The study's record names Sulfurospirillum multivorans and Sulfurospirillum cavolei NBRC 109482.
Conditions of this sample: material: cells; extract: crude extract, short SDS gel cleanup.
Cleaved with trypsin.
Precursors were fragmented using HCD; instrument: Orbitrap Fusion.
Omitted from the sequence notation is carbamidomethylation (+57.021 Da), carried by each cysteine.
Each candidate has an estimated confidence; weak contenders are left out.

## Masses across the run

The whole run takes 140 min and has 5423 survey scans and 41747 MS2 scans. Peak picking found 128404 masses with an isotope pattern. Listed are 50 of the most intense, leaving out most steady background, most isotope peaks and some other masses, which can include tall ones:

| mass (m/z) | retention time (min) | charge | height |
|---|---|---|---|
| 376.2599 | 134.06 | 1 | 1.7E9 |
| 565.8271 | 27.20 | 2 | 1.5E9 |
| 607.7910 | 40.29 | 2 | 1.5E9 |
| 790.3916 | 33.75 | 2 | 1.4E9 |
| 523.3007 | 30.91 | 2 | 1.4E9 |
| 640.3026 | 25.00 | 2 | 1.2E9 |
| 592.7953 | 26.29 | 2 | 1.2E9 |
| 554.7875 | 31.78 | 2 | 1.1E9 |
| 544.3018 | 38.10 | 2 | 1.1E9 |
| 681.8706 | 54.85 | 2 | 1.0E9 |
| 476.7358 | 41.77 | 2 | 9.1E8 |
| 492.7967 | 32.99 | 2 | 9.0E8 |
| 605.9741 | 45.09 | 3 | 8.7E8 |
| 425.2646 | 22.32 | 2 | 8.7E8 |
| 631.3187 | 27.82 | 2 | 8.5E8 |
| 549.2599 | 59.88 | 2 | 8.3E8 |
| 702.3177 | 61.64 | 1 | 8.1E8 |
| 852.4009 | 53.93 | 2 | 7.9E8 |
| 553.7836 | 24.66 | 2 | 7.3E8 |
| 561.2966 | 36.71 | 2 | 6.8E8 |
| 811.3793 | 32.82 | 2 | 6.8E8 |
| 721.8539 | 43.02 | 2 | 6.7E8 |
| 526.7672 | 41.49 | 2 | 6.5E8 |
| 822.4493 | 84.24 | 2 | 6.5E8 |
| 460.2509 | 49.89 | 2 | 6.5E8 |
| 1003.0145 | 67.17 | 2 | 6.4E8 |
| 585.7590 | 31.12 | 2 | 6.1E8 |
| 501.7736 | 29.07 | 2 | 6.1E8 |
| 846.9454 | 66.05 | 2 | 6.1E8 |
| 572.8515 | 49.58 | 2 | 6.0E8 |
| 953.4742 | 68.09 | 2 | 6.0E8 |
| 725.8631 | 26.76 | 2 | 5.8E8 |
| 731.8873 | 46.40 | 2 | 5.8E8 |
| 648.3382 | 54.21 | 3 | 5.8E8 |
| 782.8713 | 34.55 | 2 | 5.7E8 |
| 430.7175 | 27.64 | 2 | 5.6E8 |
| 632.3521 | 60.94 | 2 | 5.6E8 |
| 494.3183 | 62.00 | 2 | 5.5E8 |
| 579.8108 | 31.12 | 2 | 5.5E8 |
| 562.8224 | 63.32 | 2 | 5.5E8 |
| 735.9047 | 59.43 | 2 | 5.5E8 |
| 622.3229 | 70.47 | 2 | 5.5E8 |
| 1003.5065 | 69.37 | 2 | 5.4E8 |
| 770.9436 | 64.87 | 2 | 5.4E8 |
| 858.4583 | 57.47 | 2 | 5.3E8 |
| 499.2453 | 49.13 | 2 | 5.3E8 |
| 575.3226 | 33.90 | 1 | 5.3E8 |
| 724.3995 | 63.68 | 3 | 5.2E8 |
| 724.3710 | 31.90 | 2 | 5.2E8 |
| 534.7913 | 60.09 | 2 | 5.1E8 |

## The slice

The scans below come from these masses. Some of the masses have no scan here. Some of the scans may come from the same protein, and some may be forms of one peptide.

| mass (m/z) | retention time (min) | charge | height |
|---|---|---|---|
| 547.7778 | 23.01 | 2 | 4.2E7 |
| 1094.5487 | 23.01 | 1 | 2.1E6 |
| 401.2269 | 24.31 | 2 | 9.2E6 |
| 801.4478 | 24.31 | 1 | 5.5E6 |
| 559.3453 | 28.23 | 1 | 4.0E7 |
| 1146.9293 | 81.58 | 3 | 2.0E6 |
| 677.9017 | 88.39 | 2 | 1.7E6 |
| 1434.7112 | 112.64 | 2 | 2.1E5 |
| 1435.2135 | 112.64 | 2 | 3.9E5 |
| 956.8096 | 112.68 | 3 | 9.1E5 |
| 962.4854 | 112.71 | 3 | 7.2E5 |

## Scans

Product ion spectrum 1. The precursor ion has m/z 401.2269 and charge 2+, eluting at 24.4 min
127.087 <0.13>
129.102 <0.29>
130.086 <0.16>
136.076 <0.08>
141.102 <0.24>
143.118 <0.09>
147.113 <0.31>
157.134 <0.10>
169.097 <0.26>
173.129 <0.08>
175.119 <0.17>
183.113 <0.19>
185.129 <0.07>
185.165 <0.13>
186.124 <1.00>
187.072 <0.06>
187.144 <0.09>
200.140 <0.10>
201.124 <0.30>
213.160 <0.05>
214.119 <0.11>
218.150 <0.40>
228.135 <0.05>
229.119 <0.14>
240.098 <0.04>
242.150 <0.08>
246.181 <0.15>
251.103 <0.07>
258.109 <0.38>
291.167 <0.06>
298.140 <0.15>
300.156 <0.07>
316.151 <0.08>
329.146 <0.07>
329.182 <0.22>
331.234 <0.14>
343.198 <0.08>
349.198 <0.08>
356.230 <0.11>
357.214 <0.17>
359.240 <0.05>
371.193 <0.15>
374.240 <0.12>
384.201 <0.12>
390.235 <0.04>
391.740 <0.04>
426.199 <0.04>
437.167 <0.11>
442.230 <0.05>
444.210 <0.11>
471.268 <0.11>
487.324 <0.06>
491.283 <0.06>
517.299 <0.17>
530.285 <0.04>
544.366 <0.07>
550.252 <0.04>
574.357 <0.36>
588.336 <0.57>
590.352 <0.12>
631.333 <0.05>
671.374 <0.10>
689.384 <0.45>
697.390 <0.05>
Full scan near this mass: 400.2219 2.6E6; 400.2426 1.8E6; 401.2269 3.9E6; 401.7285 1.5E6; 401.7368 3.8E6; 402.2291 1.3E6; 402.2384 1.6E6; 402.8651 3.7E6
Proposed peptide: NVADALAK (0.99)
Protein: YajL-like protein (SMUL_0809, A0AA86ALP7)
Fragment assignments: 129.102 (y1-18); 130.086 (y1-17); 147.113 (y1); 186.124 (a2); 200.140 (y2-18); 201.124 (y2-17); 214.119 (b2); 218.150 (y2); 258.109 (int ADA); 300.156 (int DAL); 331.234 (y3); 371.193 (int ADAL); 517.299 (y5); 588.336 (y6)

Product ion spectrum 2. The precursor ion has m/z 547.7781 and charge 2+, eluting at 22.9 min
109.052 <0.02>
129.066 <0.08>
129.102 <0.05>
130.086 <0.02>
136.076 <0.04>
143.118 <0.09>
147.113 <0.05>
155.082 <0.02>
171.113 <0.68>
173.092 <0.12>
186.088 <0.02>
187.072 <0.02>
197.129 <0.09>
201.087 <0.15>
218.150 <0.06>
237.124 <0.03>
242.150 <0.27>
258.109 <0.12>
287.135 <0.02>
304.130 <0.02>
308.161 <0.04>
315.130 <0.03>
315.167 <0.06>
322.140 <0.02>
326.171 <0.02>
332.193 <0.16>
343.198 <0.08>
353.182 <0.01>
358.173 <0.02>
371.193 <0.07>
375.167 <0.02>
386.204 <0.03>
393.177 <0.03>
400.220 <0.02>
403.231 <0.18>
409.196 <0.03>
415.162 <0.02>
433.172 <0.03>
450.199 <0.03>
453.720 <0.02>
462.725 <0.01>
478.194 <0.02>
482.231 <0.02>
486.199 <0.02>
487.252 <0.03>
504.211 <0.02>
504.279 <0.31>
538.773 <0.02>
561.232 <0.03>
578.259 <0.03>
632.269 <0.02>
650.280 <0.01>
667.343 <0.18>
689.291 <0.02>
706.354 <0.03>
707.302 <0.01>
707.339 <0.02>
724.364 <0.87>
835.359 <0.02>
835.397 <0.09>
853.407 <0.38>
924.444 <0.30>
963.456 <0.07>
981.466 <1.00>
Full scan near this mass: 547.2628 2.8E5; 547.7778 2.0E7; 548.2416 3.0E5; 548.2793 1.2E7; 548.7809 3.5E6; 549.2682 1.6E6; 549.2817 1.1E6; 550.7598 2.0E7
Proposed peptide: IGAEGYTANAK (0.99)
Protein: YajL-like protein (SMUL_0809, A0AA86ALP7)
Fragment assignments: 129.066 (int GA); 129.102 (y1-18); 130.086 (y1-17); 136.076 (Imm-Y); 143.118 (a2); 147.113 (y1); 155.082 (int TA-18); 171.113 (b2); 173.092 (int TA); 186.088 (int AN); 187.072 (int EG); 201.087 (int AE); 218.150 (y2); 242.150 (b3); 258.109 (int GAE); 287.135 (int TAN); 304.130 (int GYT-18); 315.130 (int GAEG); 315.167 (y3-17); 322.140 (int GYT); 332.193 (y3); 343.198 (a4); 353.182 (b4-18); 358.173 (int TANA); 371.193 (b4); 386.204 (y4-17); 393.177 (int GYTA); 403.231 (y4); 450.199 (int YTAN); 453.720 (y9-18(2+)); 462.725 (y9(2+)); 482.231 (y10-18(2+)); 487.252 (y5-17); 504.279 (y5); 538.773 (parent-18(2+)); 667.343 (y6); 706.354 (y7-18); 707.339 (y7-17); 724.364 (y7); 835.397 (y8-18); 853.407 (y8); 924.444 (y9); 963.456 (y10-18); 981.466 (y10)

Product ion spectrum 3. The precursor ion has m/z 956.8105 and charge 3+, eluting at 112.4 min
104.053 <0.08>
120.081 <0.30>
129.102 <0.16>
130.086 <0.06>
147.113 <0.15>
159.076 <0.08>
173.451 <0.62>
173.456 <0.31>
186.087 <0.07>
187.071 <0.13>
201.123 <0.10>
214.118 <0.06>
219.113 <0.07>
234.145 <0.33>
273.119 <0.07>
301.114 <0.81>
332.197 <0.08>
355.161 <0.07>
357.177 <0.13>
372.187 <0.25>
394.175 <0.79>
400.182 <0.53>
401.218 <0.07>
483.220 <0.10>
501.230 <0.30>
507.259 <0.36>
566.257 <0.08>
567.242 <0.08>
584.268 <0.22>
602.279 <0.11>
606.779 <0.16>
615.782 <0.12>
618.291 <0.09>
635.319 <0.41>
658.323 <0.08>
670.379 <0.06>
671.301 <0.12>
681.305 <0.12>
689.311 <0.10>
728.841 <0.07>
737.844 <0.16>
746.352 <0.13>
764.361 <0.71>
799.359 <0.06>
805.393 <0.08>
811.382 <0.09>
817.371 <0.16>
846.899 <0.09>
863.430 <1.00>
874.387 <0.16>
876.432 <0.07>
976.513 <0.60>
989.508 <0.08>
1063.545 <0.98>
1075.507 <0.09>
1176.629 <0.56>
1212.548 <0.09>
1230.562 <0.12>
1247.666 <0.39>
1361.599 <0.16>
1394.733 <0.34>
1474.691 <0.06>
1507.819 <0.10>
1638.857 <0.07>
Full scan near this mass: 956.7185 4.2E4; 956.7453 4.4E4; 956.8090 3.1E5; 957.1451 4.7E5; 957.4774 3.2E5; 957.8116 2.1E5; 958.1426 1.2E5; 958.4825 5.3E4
Proposed peptide: DANVTTSQGPSTAMLFALSLVEQLCSK (0.99)
Protein: YajL-like protein (SMUL_0809, A0AA86ALP7)
Fragment assignments: 104.053 (Imm-M); 120.081 (Imm-F); 129.102 (y1-18); 130.086 (y1-17); 147.113 (y1); 159.076 (a2); 186.087 (int AN); 187.071 (b2); 201.123 (int VT); 214.118 (int NV); 219.113 (int FA); 234.145 (y2); 273.119 (a3); 301.114 (b3); 332.197 (int LFA); 357.177 (int VEQ); 372.187 (a4); 394.175 (y3); 400.182 (b4); 483.220 (b5-18); 501.230 (b5); 507.259 (y4); 584.268 (b6-18); 602.279 (b6); 618.291 (y5-17); 635.319 (y5); 671.301 (b7-18); 689.311 (b7); 746.352 (y6-18); 764.361 (y6); 799.359 (b8-18); 817.371 (b8); 863.430 (y7); 874.387 (b9); 976.513 (y8); 989.508 (y18-17(2+)); 1063.545 (y9); 1176.629 (y10); 1212.548 (b13-18); 1230.562 (b13); 1247.666 (y11); 1361.599 (b14); 1394.733 (y12); 1474.691 (b15); 1507.819 (y13); 1638.857 (y14)

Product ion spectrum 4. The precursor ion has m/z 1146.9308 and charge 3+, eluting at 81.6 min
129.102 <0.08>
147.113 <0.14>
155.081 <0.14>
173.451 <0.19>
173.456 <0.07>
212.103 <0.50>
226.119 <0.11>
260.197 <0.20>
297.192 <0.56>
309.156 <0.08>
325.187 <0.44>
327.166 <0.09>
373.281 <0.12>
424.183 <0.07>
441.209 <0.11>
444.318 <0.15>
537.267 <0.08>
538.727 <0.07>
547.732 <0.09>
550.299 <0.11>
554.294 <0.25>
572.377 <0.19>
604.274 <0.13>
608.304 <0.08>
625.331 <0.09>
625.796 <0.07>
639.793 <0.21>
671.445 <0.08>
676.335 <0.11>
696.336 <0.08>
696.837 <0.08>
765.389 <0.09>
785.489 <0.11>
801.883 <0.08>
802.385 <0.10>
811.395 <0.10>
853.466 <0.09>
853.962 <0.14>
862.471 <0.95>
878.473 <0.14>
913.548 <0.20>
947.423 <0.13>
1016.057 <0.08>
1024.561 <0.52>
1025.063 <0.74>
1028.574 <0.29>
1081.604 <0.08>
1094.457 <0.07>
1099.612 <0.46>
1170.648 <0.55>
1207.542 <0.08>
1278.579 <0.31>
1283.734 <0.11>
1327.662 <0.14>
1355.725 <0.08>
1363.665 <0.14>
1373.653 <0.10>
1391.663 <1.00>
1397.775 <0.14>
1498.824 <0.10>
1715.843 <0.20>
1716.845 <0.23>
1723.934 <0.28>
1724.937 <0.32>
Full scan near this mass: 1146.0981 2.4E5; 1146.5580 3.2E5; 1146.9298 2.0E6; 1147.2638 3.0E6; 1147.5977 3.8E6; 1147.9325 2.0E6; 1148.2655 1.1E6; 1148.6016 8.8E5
Proposed peptide: ELDGNRFDM(+15.99)IALPGGLPGATNLAADQNVQALLK (0.99)
Protein: YajL-like protein (SMUL_0809, A0AA86ALP7)
Fragment assignments: 129.102 (y1-18); 147.113 (y1); 155.081 (int PG); 212.103 (int PGG); 226.119 (int PGA); 260.197 (y2); 325.187 (int LPGG); 327.166 (int PGAT); 373.281 (y3); 441.209 (int PGATN); 444.318 (y4); 538.727 (b9-18(2+)); 547.732 (b9(2+)); 554.294 (int PGATNL); 572.377 (y5); 604.274 (b10(2+)); 639.793 (b11(2+)); 671.445 (y6); 696.336 (b12(2+)); 696.837 (b12(2+) M+1); 785.489 (y7); 801.883 (b15(2+)); 802.385 (b15(2+) M+1); 853.466 (y17-18(2+)); 853.962 (y17-17(2+)); 862.471 (y17(2+)); 913.548 (y8); 947.423 (b8); 1016.057 (y21-17(2+)); 1024.561 (y21(2+)); 1025.063 (y21(2+) M+1); 1028.574 (y9); 1081.604 (y10-18); 1094.457 (b9); 1099.612 (y10); 1170.648 (y11); 1207.542 (b10); 1278.579 (b11); 1283.734 (y12); 1327.662 (b12-64); 1363.665 (a12); 1373.653 (b12-18); 1391.663 (b12); 1397.775 (y13); 1498.824 (y14); 1715.843 (b16); 1716.845 (b16 M+1); 1723.934 (y17); 1724.937 (y17 M+1)

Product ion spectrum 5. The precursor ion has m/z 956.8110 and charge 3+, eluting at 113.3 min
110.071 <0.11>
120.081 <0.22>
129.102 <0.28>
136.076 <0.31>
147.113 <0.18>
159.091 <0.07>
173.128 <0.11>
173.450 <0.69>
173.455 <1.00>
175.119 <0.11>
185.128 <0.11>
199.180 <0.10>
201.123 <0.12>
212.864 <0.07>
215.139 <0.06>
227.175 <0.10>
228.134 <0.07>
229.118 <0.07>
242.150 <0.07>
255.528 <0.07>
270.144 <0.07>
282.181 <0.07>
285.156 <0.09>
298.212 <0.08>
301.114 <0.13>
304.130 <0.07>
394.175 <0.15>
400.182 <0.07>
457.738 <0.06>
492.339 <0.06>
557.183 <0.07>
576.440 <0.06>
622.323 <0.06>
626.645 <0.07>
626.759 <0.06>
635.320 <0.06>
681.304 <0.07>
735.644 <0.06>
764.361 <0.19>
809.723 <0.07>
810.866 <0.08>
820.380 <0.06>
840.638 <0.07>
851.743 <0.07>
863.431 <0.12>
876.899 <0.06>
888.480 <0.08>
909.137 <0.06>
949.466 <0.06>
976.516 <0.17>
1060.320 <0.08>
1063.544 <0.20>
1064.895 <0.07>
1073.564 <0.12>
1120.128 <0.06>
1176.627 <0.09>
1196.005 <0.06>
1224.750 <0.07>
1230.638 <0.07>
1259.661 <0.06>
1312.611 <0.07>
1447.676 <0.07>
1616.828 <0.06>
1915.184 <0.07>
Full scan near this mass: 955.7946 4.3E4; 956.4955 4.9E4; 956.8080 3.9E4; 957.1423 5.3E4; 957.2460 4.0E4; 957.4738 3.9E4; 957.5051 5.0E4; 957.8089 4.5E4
The same precursor as scan 3. Shared peaks include scan 3's y1, y3, y5, y6, y7, y8, y9 and y10.
Proposed peptide: DANVTTSQGPSTAMLFALSLVEQLCSK (0.90)
Protein: YajL-like protein (SMUL_0809, A0AA86ALP7)
Fragment assignments: 120.081 (Imm-F); 129.102 (y1-18); 147.113 (y1); 285.156 (int ANV); 301.114 (b3); 304.130 (int TAM); 394.175 (y3); 400.182 (b4); 635.320 (y5); 764.361 (y6); 863.431 (y7); 976.516 (y8); 1063.544 (y9); 1176.627 (y10); 1230.638 (y11-17)

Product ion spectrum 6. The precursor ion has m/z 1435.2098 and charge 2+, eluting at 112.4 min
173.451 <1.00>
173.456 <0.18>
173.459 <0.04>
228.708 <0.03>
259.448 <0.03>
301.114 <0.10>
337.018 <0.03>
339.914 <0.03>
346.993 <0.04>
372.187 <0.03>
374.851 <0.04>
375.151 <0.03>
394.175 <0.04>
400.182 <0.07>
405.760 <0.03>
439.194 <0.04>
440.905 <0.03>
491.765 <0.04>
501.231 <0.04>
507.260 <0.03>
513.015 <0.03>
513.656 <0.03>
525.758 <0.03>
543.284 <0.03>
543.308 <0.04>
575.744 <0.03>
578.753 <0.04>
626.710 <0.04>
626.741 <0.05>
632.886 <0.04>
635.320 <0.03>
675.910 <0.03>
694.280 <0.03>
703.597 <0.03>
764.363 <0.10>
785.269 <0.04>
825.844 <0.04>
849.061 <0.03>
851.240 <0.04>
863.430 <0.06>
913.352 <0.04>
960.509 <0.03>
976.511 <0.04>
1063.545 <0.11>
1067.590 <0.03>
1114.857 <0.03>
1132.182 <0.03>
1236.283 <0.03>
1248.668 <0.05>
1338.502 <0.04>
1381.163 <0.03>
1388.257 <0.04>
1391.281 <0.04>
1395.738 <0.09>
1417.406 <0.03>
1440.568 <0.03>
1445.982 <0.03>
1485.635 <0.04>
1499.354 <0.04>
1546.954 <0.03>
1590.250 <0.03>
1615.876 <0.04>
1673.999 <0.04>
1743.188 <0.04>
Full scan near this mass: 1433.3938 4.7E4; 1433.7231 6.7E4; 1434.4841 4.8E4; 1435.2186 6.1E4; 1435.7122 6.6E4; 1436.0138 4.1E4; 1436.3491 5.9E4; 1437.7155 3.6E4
Proposed peptide: DANVTTSQGPSTAMLFALSLVEQLCSK selected as M+1 (0.90)
Protein: YajL-like protein (SMUL_0809, A0AA86ALP7)
Fragment assignments: 301.114 (b3); 372.187 (a4); 394.175 (y3); 400.182 (b4); 501.231 (b5); 507.260 (y4); 635.320 (y5); 764.363 (y6); 863.430 (y7); 976.511 (y8); 1063.545 (y9)

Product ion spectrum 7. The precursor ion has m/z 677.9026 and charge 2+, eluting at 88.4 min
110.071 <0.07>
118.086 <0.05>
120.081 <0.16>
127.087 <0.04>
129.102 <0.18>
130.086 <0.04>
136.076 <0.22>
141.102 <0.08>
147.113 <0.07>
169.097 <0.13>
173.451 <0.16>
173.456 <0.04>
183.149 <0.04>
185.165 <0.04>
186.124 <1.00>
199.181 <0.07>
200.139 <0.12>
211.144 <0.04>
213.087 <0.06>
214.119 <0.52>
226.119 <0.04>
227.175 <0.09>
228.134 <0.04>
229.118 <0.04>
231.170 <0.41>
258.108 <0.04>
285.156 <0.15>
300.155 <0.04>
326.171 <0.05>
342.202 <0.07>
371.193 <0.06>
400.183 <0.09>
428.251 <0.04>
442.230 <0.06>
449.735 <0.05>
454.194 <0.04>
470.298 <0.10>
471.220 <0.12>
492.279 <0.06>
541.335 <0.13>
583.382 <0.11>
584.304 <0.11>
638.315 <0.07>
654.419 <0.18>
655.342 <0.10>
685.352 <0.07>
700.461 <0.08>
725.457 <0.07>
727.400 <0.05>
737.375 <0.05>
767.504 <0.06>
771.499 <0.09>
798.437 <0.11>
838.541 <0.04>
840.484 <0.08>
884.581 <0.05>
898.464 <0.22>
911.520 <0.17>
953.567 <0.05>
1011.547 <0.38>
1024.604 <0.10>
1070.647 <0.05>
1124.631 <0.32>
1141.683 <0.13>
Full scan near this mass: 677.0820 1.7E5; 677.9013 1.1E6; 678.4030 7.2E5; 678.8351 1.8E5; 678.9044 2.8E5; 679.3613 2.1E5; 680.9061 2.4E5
Against scan 1, this peptide measures about 553.35 Da heavier. Shared peaks include that scan's b2. Shifted by that mass: scan 1's y1 to 700.461 (y6 here), y2 to 771.499 (y7 here), y3 to 884.581 (y8 here), y5 to 1070.647 (y10 here), y6 to 1141.683 (y11 here).
Proposed peptide: NVADALAKDLLLV (0.99)
Protein: YajL-like protein (SMUL_0809, A0AA86ALP7)
Fragment assignments: 118.086 (y1); 186.124 (a2); 199.181 (int LL-28); 200.139 (int AK); 214.119 (b2); 227.175 (int LL); 229.118 (int DL); 231.170 (y2); 258.108 (int ADA); 285.156 (b3); 300.155 (int DAL); 342.202 (int DLL); 371.193 (int ADAL); 400.183 (b4); 428.251 (int LAKD); 449.735 (b9(2+)); 454.194 (b5-17); 470.298 (int KDLL); 471.220 (b5); 584.304 (b6); 638.315 (b7-17); 655.342 (b7); 700.461 (y6); 771.499 (y7); 884.581 (y8); 898.464 (b9); 1011.547 (b10); 1070.647 (y10); 1124.631 (b11); 1141.683 (y11)

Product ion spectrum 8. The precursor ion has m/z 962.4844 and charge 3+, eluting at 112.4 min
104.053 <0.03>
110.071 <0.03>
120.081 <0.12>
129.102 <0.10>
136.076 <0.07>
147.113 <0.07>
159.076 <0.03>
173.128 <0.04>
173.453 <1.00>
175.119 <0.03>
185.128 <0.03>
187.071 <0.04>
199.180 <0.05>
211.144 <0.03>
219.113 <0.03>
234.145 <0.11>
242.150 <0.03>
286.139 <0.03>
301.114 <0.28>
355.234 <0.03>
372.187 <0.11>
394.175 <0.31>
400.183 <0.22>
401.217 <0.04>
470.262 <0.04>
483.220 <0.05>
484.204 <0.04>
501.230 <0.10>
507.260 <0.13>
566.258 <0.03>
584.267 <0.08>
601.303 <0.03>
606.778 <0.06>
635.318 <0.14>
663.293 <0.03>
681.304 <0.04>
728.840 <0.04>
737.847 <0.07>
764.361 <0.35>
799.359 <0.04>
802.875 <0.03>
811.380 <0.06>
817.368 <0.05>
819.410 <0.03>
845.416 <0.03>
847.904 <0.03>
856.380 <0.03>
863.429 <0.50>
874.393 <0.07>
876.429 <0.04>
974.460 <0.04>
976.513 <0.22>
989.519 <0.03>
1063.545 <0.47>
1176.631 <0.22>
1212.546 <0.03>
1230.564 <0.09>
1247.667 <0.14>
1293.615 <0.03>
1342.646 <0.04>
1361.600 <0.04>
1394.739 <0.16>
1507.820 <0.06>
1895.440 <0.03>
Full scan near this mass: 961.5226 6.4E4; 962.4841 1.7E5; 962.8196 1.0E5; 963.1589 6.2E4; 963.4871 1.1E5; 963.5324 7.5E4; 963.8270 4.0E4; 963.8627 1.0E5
Proposed peptide: DANVTTSQGPSTAM(+15.99)LFALSLVEQLCSK selected as M+1 (0.90)
Protein: YajL-like protein (SMUL_0809, A0AA86ALP7)
Fragment assignments: 104.053 (Imm-M); 120.081 (Imm-F); 129.102 (y1-18); 147.113 (y1); 159.076 (a2); 185.128 (int AL); 187.071 (b2); 219.113 (int FA); 234.145 (y2); 242.150 (int QL); 286.139 (int PST); 301.114 (b3); 372.187 (a4); 394.175 (y3); 400.183 (b4); 470.262 (int LVEQ); 483.220 (b5-18); 484.204 (b5-17); 501.230 (b5); 507.260 (y4); 584.267 (b6-18); 635.318 (y5); 764.361 (y6); 799.359 (b8-18); 817.368 (b8); 819.410 (y14-17(2+)); 845.416 (y7-18); 856.380 (b9-18); 863.429 (y7); 874.393 (b9); 976.513 (y8); 1063.545 (y9); 1176.631 (y10); 1212.546 (b13-18); 1230.564 (b13); 1247.667 (y11); 1394.739 (y12); 1507.820 (y13)

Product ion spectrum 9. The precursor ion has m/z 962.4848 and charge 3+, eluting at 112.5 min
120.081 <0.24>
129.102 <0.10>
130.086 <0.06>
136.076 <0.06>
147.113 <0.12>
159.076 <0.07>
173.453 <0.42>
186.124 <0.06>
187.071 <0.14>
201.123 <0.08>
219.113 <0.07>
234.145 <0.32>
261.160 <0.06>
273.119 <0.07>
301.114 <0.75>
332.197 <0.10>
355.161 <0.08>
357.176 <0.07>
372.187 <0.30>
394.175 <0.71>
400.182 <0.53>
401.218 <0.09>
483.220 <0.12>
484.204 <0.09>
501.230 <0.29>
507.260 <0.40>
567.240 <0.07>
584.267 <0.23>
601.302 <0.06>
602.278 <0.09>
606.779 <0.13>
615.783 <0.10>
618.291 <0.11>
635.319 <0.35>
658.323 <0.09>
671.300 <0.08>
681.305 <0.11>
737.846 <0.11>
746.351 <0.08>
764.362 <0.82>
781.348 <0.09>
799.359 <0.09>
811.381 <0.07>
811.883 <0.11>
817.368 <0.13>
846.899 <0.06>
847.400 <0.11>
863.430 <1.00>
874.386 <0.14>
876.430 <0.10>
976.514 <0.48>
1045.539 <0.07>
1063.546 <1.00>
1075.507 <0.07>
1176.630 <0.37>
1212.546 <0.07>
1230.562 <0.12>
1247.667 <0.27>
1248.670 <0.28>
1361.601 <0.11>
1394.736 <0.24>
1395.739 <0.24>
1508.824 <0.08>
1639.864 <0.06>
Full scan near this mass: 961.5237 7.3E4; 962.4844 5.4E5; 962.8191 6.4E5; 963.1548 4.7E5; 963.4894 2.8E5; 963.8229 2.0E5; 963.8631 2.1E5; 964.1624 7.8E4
Proposed peptide: DANVTTSQGPSTAM(+15.99)LFALSLVEQLCSK selected as M+1 (0.90)
Protein: YajL-like protein (SMUL_0809, A0AA86ALP7)
Fragment assignments: 120.081 (Imm-F); 129.102 (y1-18); 130.086 (y1-17); 147.113 (y1); 159.076 (a2); 187.071 (b2); 201.123 (int VT); 219.113 (int FA); 234.145 (y2); 261.160 (int LF); 273.119 (a3); 301.114 (b3); 332.197 (int LFA); 357.176 (int VEQ); 372.187 (a4); 394.175 (y3); 400.182 (b4); 483.220 (b5-18); 484.204 (b5-17); 501.230 (b5); 507.260 (y4); 584.267 (b6-18); 602.278 (b6); 618.291 (y5-17); 635.319 (y5); 671.300 (b7-18); 746.351 (y6-18); 764.362 (y6); 799.359 (b8-18); 817.368 (b8); 863.430 (y7); 874.386 (b9); 976.514 (y8); 1045.539 (y9-18); 1063.546 (y9); 1176.630 (y10); 1212.546 (b13-18); 1230.562 (b13); 1247.667 (y11); 1248.670 (y11 M+1); 1394.736 (y12); 1395.739 (y12 M+1)

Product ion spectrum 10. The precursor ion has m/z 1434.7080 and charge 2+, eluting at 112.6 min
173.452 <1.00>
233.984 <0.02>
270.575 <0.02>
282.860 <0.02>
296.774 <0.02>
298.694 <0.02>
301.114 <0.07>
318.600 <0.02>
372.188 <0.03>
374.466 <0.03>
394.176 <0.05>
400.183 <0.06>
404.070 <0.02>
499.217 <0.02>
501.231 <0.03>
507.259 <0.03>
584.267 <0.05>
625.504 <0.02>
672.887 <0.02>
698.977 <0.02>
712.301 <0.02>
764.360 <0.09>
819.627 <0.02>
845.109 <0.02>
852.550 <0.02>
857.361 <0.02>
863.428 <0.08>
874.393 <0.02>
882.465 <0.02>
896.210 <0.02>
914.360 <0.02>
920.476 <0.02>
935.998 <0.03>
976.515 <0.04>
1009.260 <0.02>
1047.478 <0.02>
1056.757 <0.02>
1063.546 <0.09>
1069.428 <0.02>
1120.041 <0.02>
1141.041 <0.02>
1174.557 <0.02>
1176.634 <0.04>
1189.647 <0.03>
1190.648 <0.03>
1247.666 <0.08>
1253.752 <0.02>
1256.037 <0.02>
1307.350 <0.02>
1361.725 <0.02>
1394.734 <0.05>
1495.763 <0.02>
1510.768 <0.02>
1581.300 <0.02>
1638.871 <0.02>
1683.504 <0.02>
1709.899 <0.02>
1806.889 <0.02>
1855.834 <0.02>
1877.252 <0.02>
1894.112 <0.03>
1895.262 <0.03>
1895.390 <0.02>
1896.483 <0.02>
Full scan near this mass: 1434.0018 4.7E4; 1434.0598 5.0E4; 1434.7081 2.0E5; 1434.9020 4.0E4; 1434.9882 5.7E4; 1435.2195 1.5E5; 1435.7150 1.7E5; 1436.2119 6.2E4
Same neutral mass as scan 3, at another charge and at about the same time. The peaks in common include scan 3's y6, y7, y8, y9, y10, y11, y12 and y14.
Proposed peptide: DANVTTSQGPSTAMLFALSLVEQLCSK (0.99)
Protein: YajL-like protein (SMUL_0809, A0AA86ALP7)
Fragment assignments: 301.114 (b3); 372.188 (a4); 394.176 (y3); 400.183 (b4); 501.231 (b5); 507.259 (y4); 584.267 (b6-18); 764.360 (y6); 857.361 (b9-17); 863.428 (y7); 874.393 (b9); 976.515 (y8); 1063.546 (y9); 1176.634 (y10); 1247.666 (y11); 1394.734 (y12); 1638.871 (y14); 1709.899 (y15)

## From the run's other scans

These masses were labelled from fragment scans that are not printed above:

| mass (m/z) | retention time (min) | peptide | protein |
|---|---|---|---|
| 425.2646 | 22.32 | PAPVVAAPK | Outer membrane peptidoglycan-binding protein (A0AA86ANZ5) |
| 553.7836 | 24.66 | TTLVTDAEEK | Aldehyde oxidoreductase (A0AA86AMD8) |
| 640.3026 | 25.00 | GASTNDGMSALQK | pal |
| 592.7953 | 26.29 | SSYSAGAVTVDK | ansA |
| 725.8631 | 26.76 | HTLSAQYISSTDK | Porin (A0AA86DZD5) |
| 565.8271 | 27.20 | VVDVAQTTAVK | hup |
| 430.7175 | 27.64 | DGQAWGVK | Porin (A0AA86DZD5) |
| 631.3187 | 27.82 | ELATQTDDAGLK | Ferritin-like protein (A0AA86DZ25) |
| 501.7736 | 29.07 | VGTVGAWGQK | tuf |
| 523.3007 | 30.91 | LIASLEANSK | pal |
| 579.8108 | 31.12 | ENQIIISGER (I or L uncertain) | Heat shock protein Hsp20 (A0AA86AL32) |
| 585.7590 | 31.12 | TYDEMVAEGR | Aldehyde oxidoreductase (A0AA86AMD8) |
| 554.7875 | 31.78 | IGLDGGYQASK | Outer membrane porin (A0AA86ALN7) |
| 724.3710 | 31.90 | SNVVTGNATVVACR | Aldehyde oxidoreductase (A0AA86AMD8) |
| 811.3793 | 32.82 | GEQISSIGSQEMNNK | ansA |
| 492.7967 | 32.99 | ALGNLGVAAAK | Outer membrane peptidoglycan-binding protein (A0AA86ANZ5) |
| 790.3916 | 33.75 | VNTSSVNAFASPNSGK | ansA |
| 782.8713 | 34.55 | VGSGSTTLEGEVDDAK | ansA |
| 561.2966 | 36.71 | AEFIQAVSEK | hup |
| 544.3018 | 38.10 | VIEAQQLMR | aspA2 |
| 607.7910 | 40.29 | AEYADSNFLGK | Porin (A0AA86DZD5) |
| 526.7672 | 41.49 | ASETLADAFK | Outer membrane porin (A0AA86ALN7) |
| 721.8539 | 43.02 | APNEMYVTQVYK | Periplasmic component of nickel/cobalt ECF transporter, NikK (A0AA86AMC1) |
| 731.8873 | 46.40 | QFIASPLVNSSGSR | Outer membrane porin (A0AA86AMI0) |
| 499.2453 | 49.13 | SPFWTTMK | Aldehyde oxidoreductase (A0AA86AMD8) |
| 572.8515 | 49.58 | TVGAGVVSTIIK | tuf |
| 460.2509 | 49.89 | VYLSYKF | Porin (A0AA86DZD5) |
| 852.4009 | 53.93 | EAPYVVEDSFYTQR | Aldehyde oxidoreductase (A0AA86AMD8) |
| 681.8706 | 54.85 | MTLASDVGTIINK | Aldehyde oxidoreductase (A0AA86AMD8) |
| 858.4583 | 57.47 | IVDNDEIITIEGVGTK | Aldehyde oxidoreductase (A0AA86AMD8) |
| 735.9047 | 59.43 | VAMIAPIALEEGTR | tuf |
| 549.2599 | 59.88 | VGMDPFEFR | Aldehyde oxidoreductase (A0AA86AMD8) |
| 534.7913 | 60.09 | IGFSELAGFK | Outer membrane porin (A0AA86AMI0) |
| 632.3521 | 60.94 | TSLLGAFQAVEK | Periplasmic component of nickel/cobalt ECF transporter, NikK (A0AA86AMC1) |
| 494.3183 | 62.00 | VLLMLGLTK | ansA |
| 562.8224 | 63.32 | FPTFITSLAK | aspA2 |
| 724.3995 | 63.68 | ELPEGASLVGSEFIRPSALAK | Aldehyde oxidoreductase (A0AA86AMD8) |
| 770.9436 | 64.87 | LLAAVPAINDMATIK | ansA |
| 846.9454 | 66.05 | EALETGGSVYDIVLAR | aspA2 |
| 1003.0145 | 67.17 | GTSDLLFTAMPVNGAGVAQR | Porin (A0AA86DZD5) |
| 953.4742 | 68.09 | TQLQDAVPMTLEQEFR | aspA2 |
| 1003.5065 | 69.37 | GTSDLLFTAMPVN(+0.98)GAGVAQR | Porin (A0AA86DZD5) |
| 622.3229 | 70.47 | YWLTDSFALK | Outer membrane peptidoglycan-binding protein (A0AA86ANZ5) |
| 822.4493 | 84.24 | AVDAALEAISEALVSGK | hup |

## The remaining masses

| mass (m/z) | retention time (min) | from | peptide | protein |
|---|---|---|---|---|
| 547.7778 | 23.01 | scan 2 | IGAEGYTANAK | YajL-like protein (A0AA86ALP7) |
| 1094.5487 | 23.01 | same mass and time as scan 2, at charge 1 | IGAEGYTANAK | YajL-like protein (A0AA86ALP7) |
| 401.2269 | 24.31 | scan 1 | NVADALAK | YajL-like protein (A0AA86ALP7) |
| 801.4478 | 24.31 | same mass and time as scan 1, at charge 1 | NVADALAK | YajL-like protein (A0AA86ALP7) |
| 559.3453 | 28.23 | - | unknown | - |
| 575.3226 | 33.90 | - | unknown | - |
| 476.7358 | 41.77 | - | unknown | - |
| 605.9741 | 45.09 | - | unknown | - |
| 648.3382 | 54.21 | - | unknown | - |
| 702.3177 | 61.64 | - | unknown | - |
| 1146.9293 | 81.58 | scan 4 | ELDGNRFDM(+15.99)IALPGGLPGATNLAADQNVQALLK | YajL-like protein (A0AA86ALP7) |
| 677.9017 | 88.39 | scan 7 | NVADALAKDLLLV | YajL-like protein (A0AA86ALP7) |
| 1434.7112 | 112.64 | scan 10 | DANVTTSQGPSTAMLFALSLVEQLCSK | YajL-like protein (A0AA86ALP7) |
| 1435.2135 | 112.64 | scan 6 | DANVTTSQGPSTAMLFALSLVEQLCSK selected as M+1 | YajL-like protein (A0AA86ALP7) |
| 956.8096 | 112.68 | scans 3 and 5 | DANVTTSQGPSTAMLFALSLVEQLCSK | YajL-like protein (A0AA86ALP7) |
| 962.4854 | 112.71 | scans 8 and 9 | DANVTTSQGPSTAM(+15.99)LFALSLVEQLCSK selected as M+1 | YajL-like protein (A0AA86ALP7) |
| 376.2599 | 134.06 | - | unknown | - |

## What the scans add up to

- Scans 1, 2, 3, 4, 5, 6, 7, 8, 9 and 10: 5 peptides of YajL-like protein (SMUL_0809, A0AA86ALP7). These scans cover residues 58-90, 129-139 and 143-182 of its 182 residues.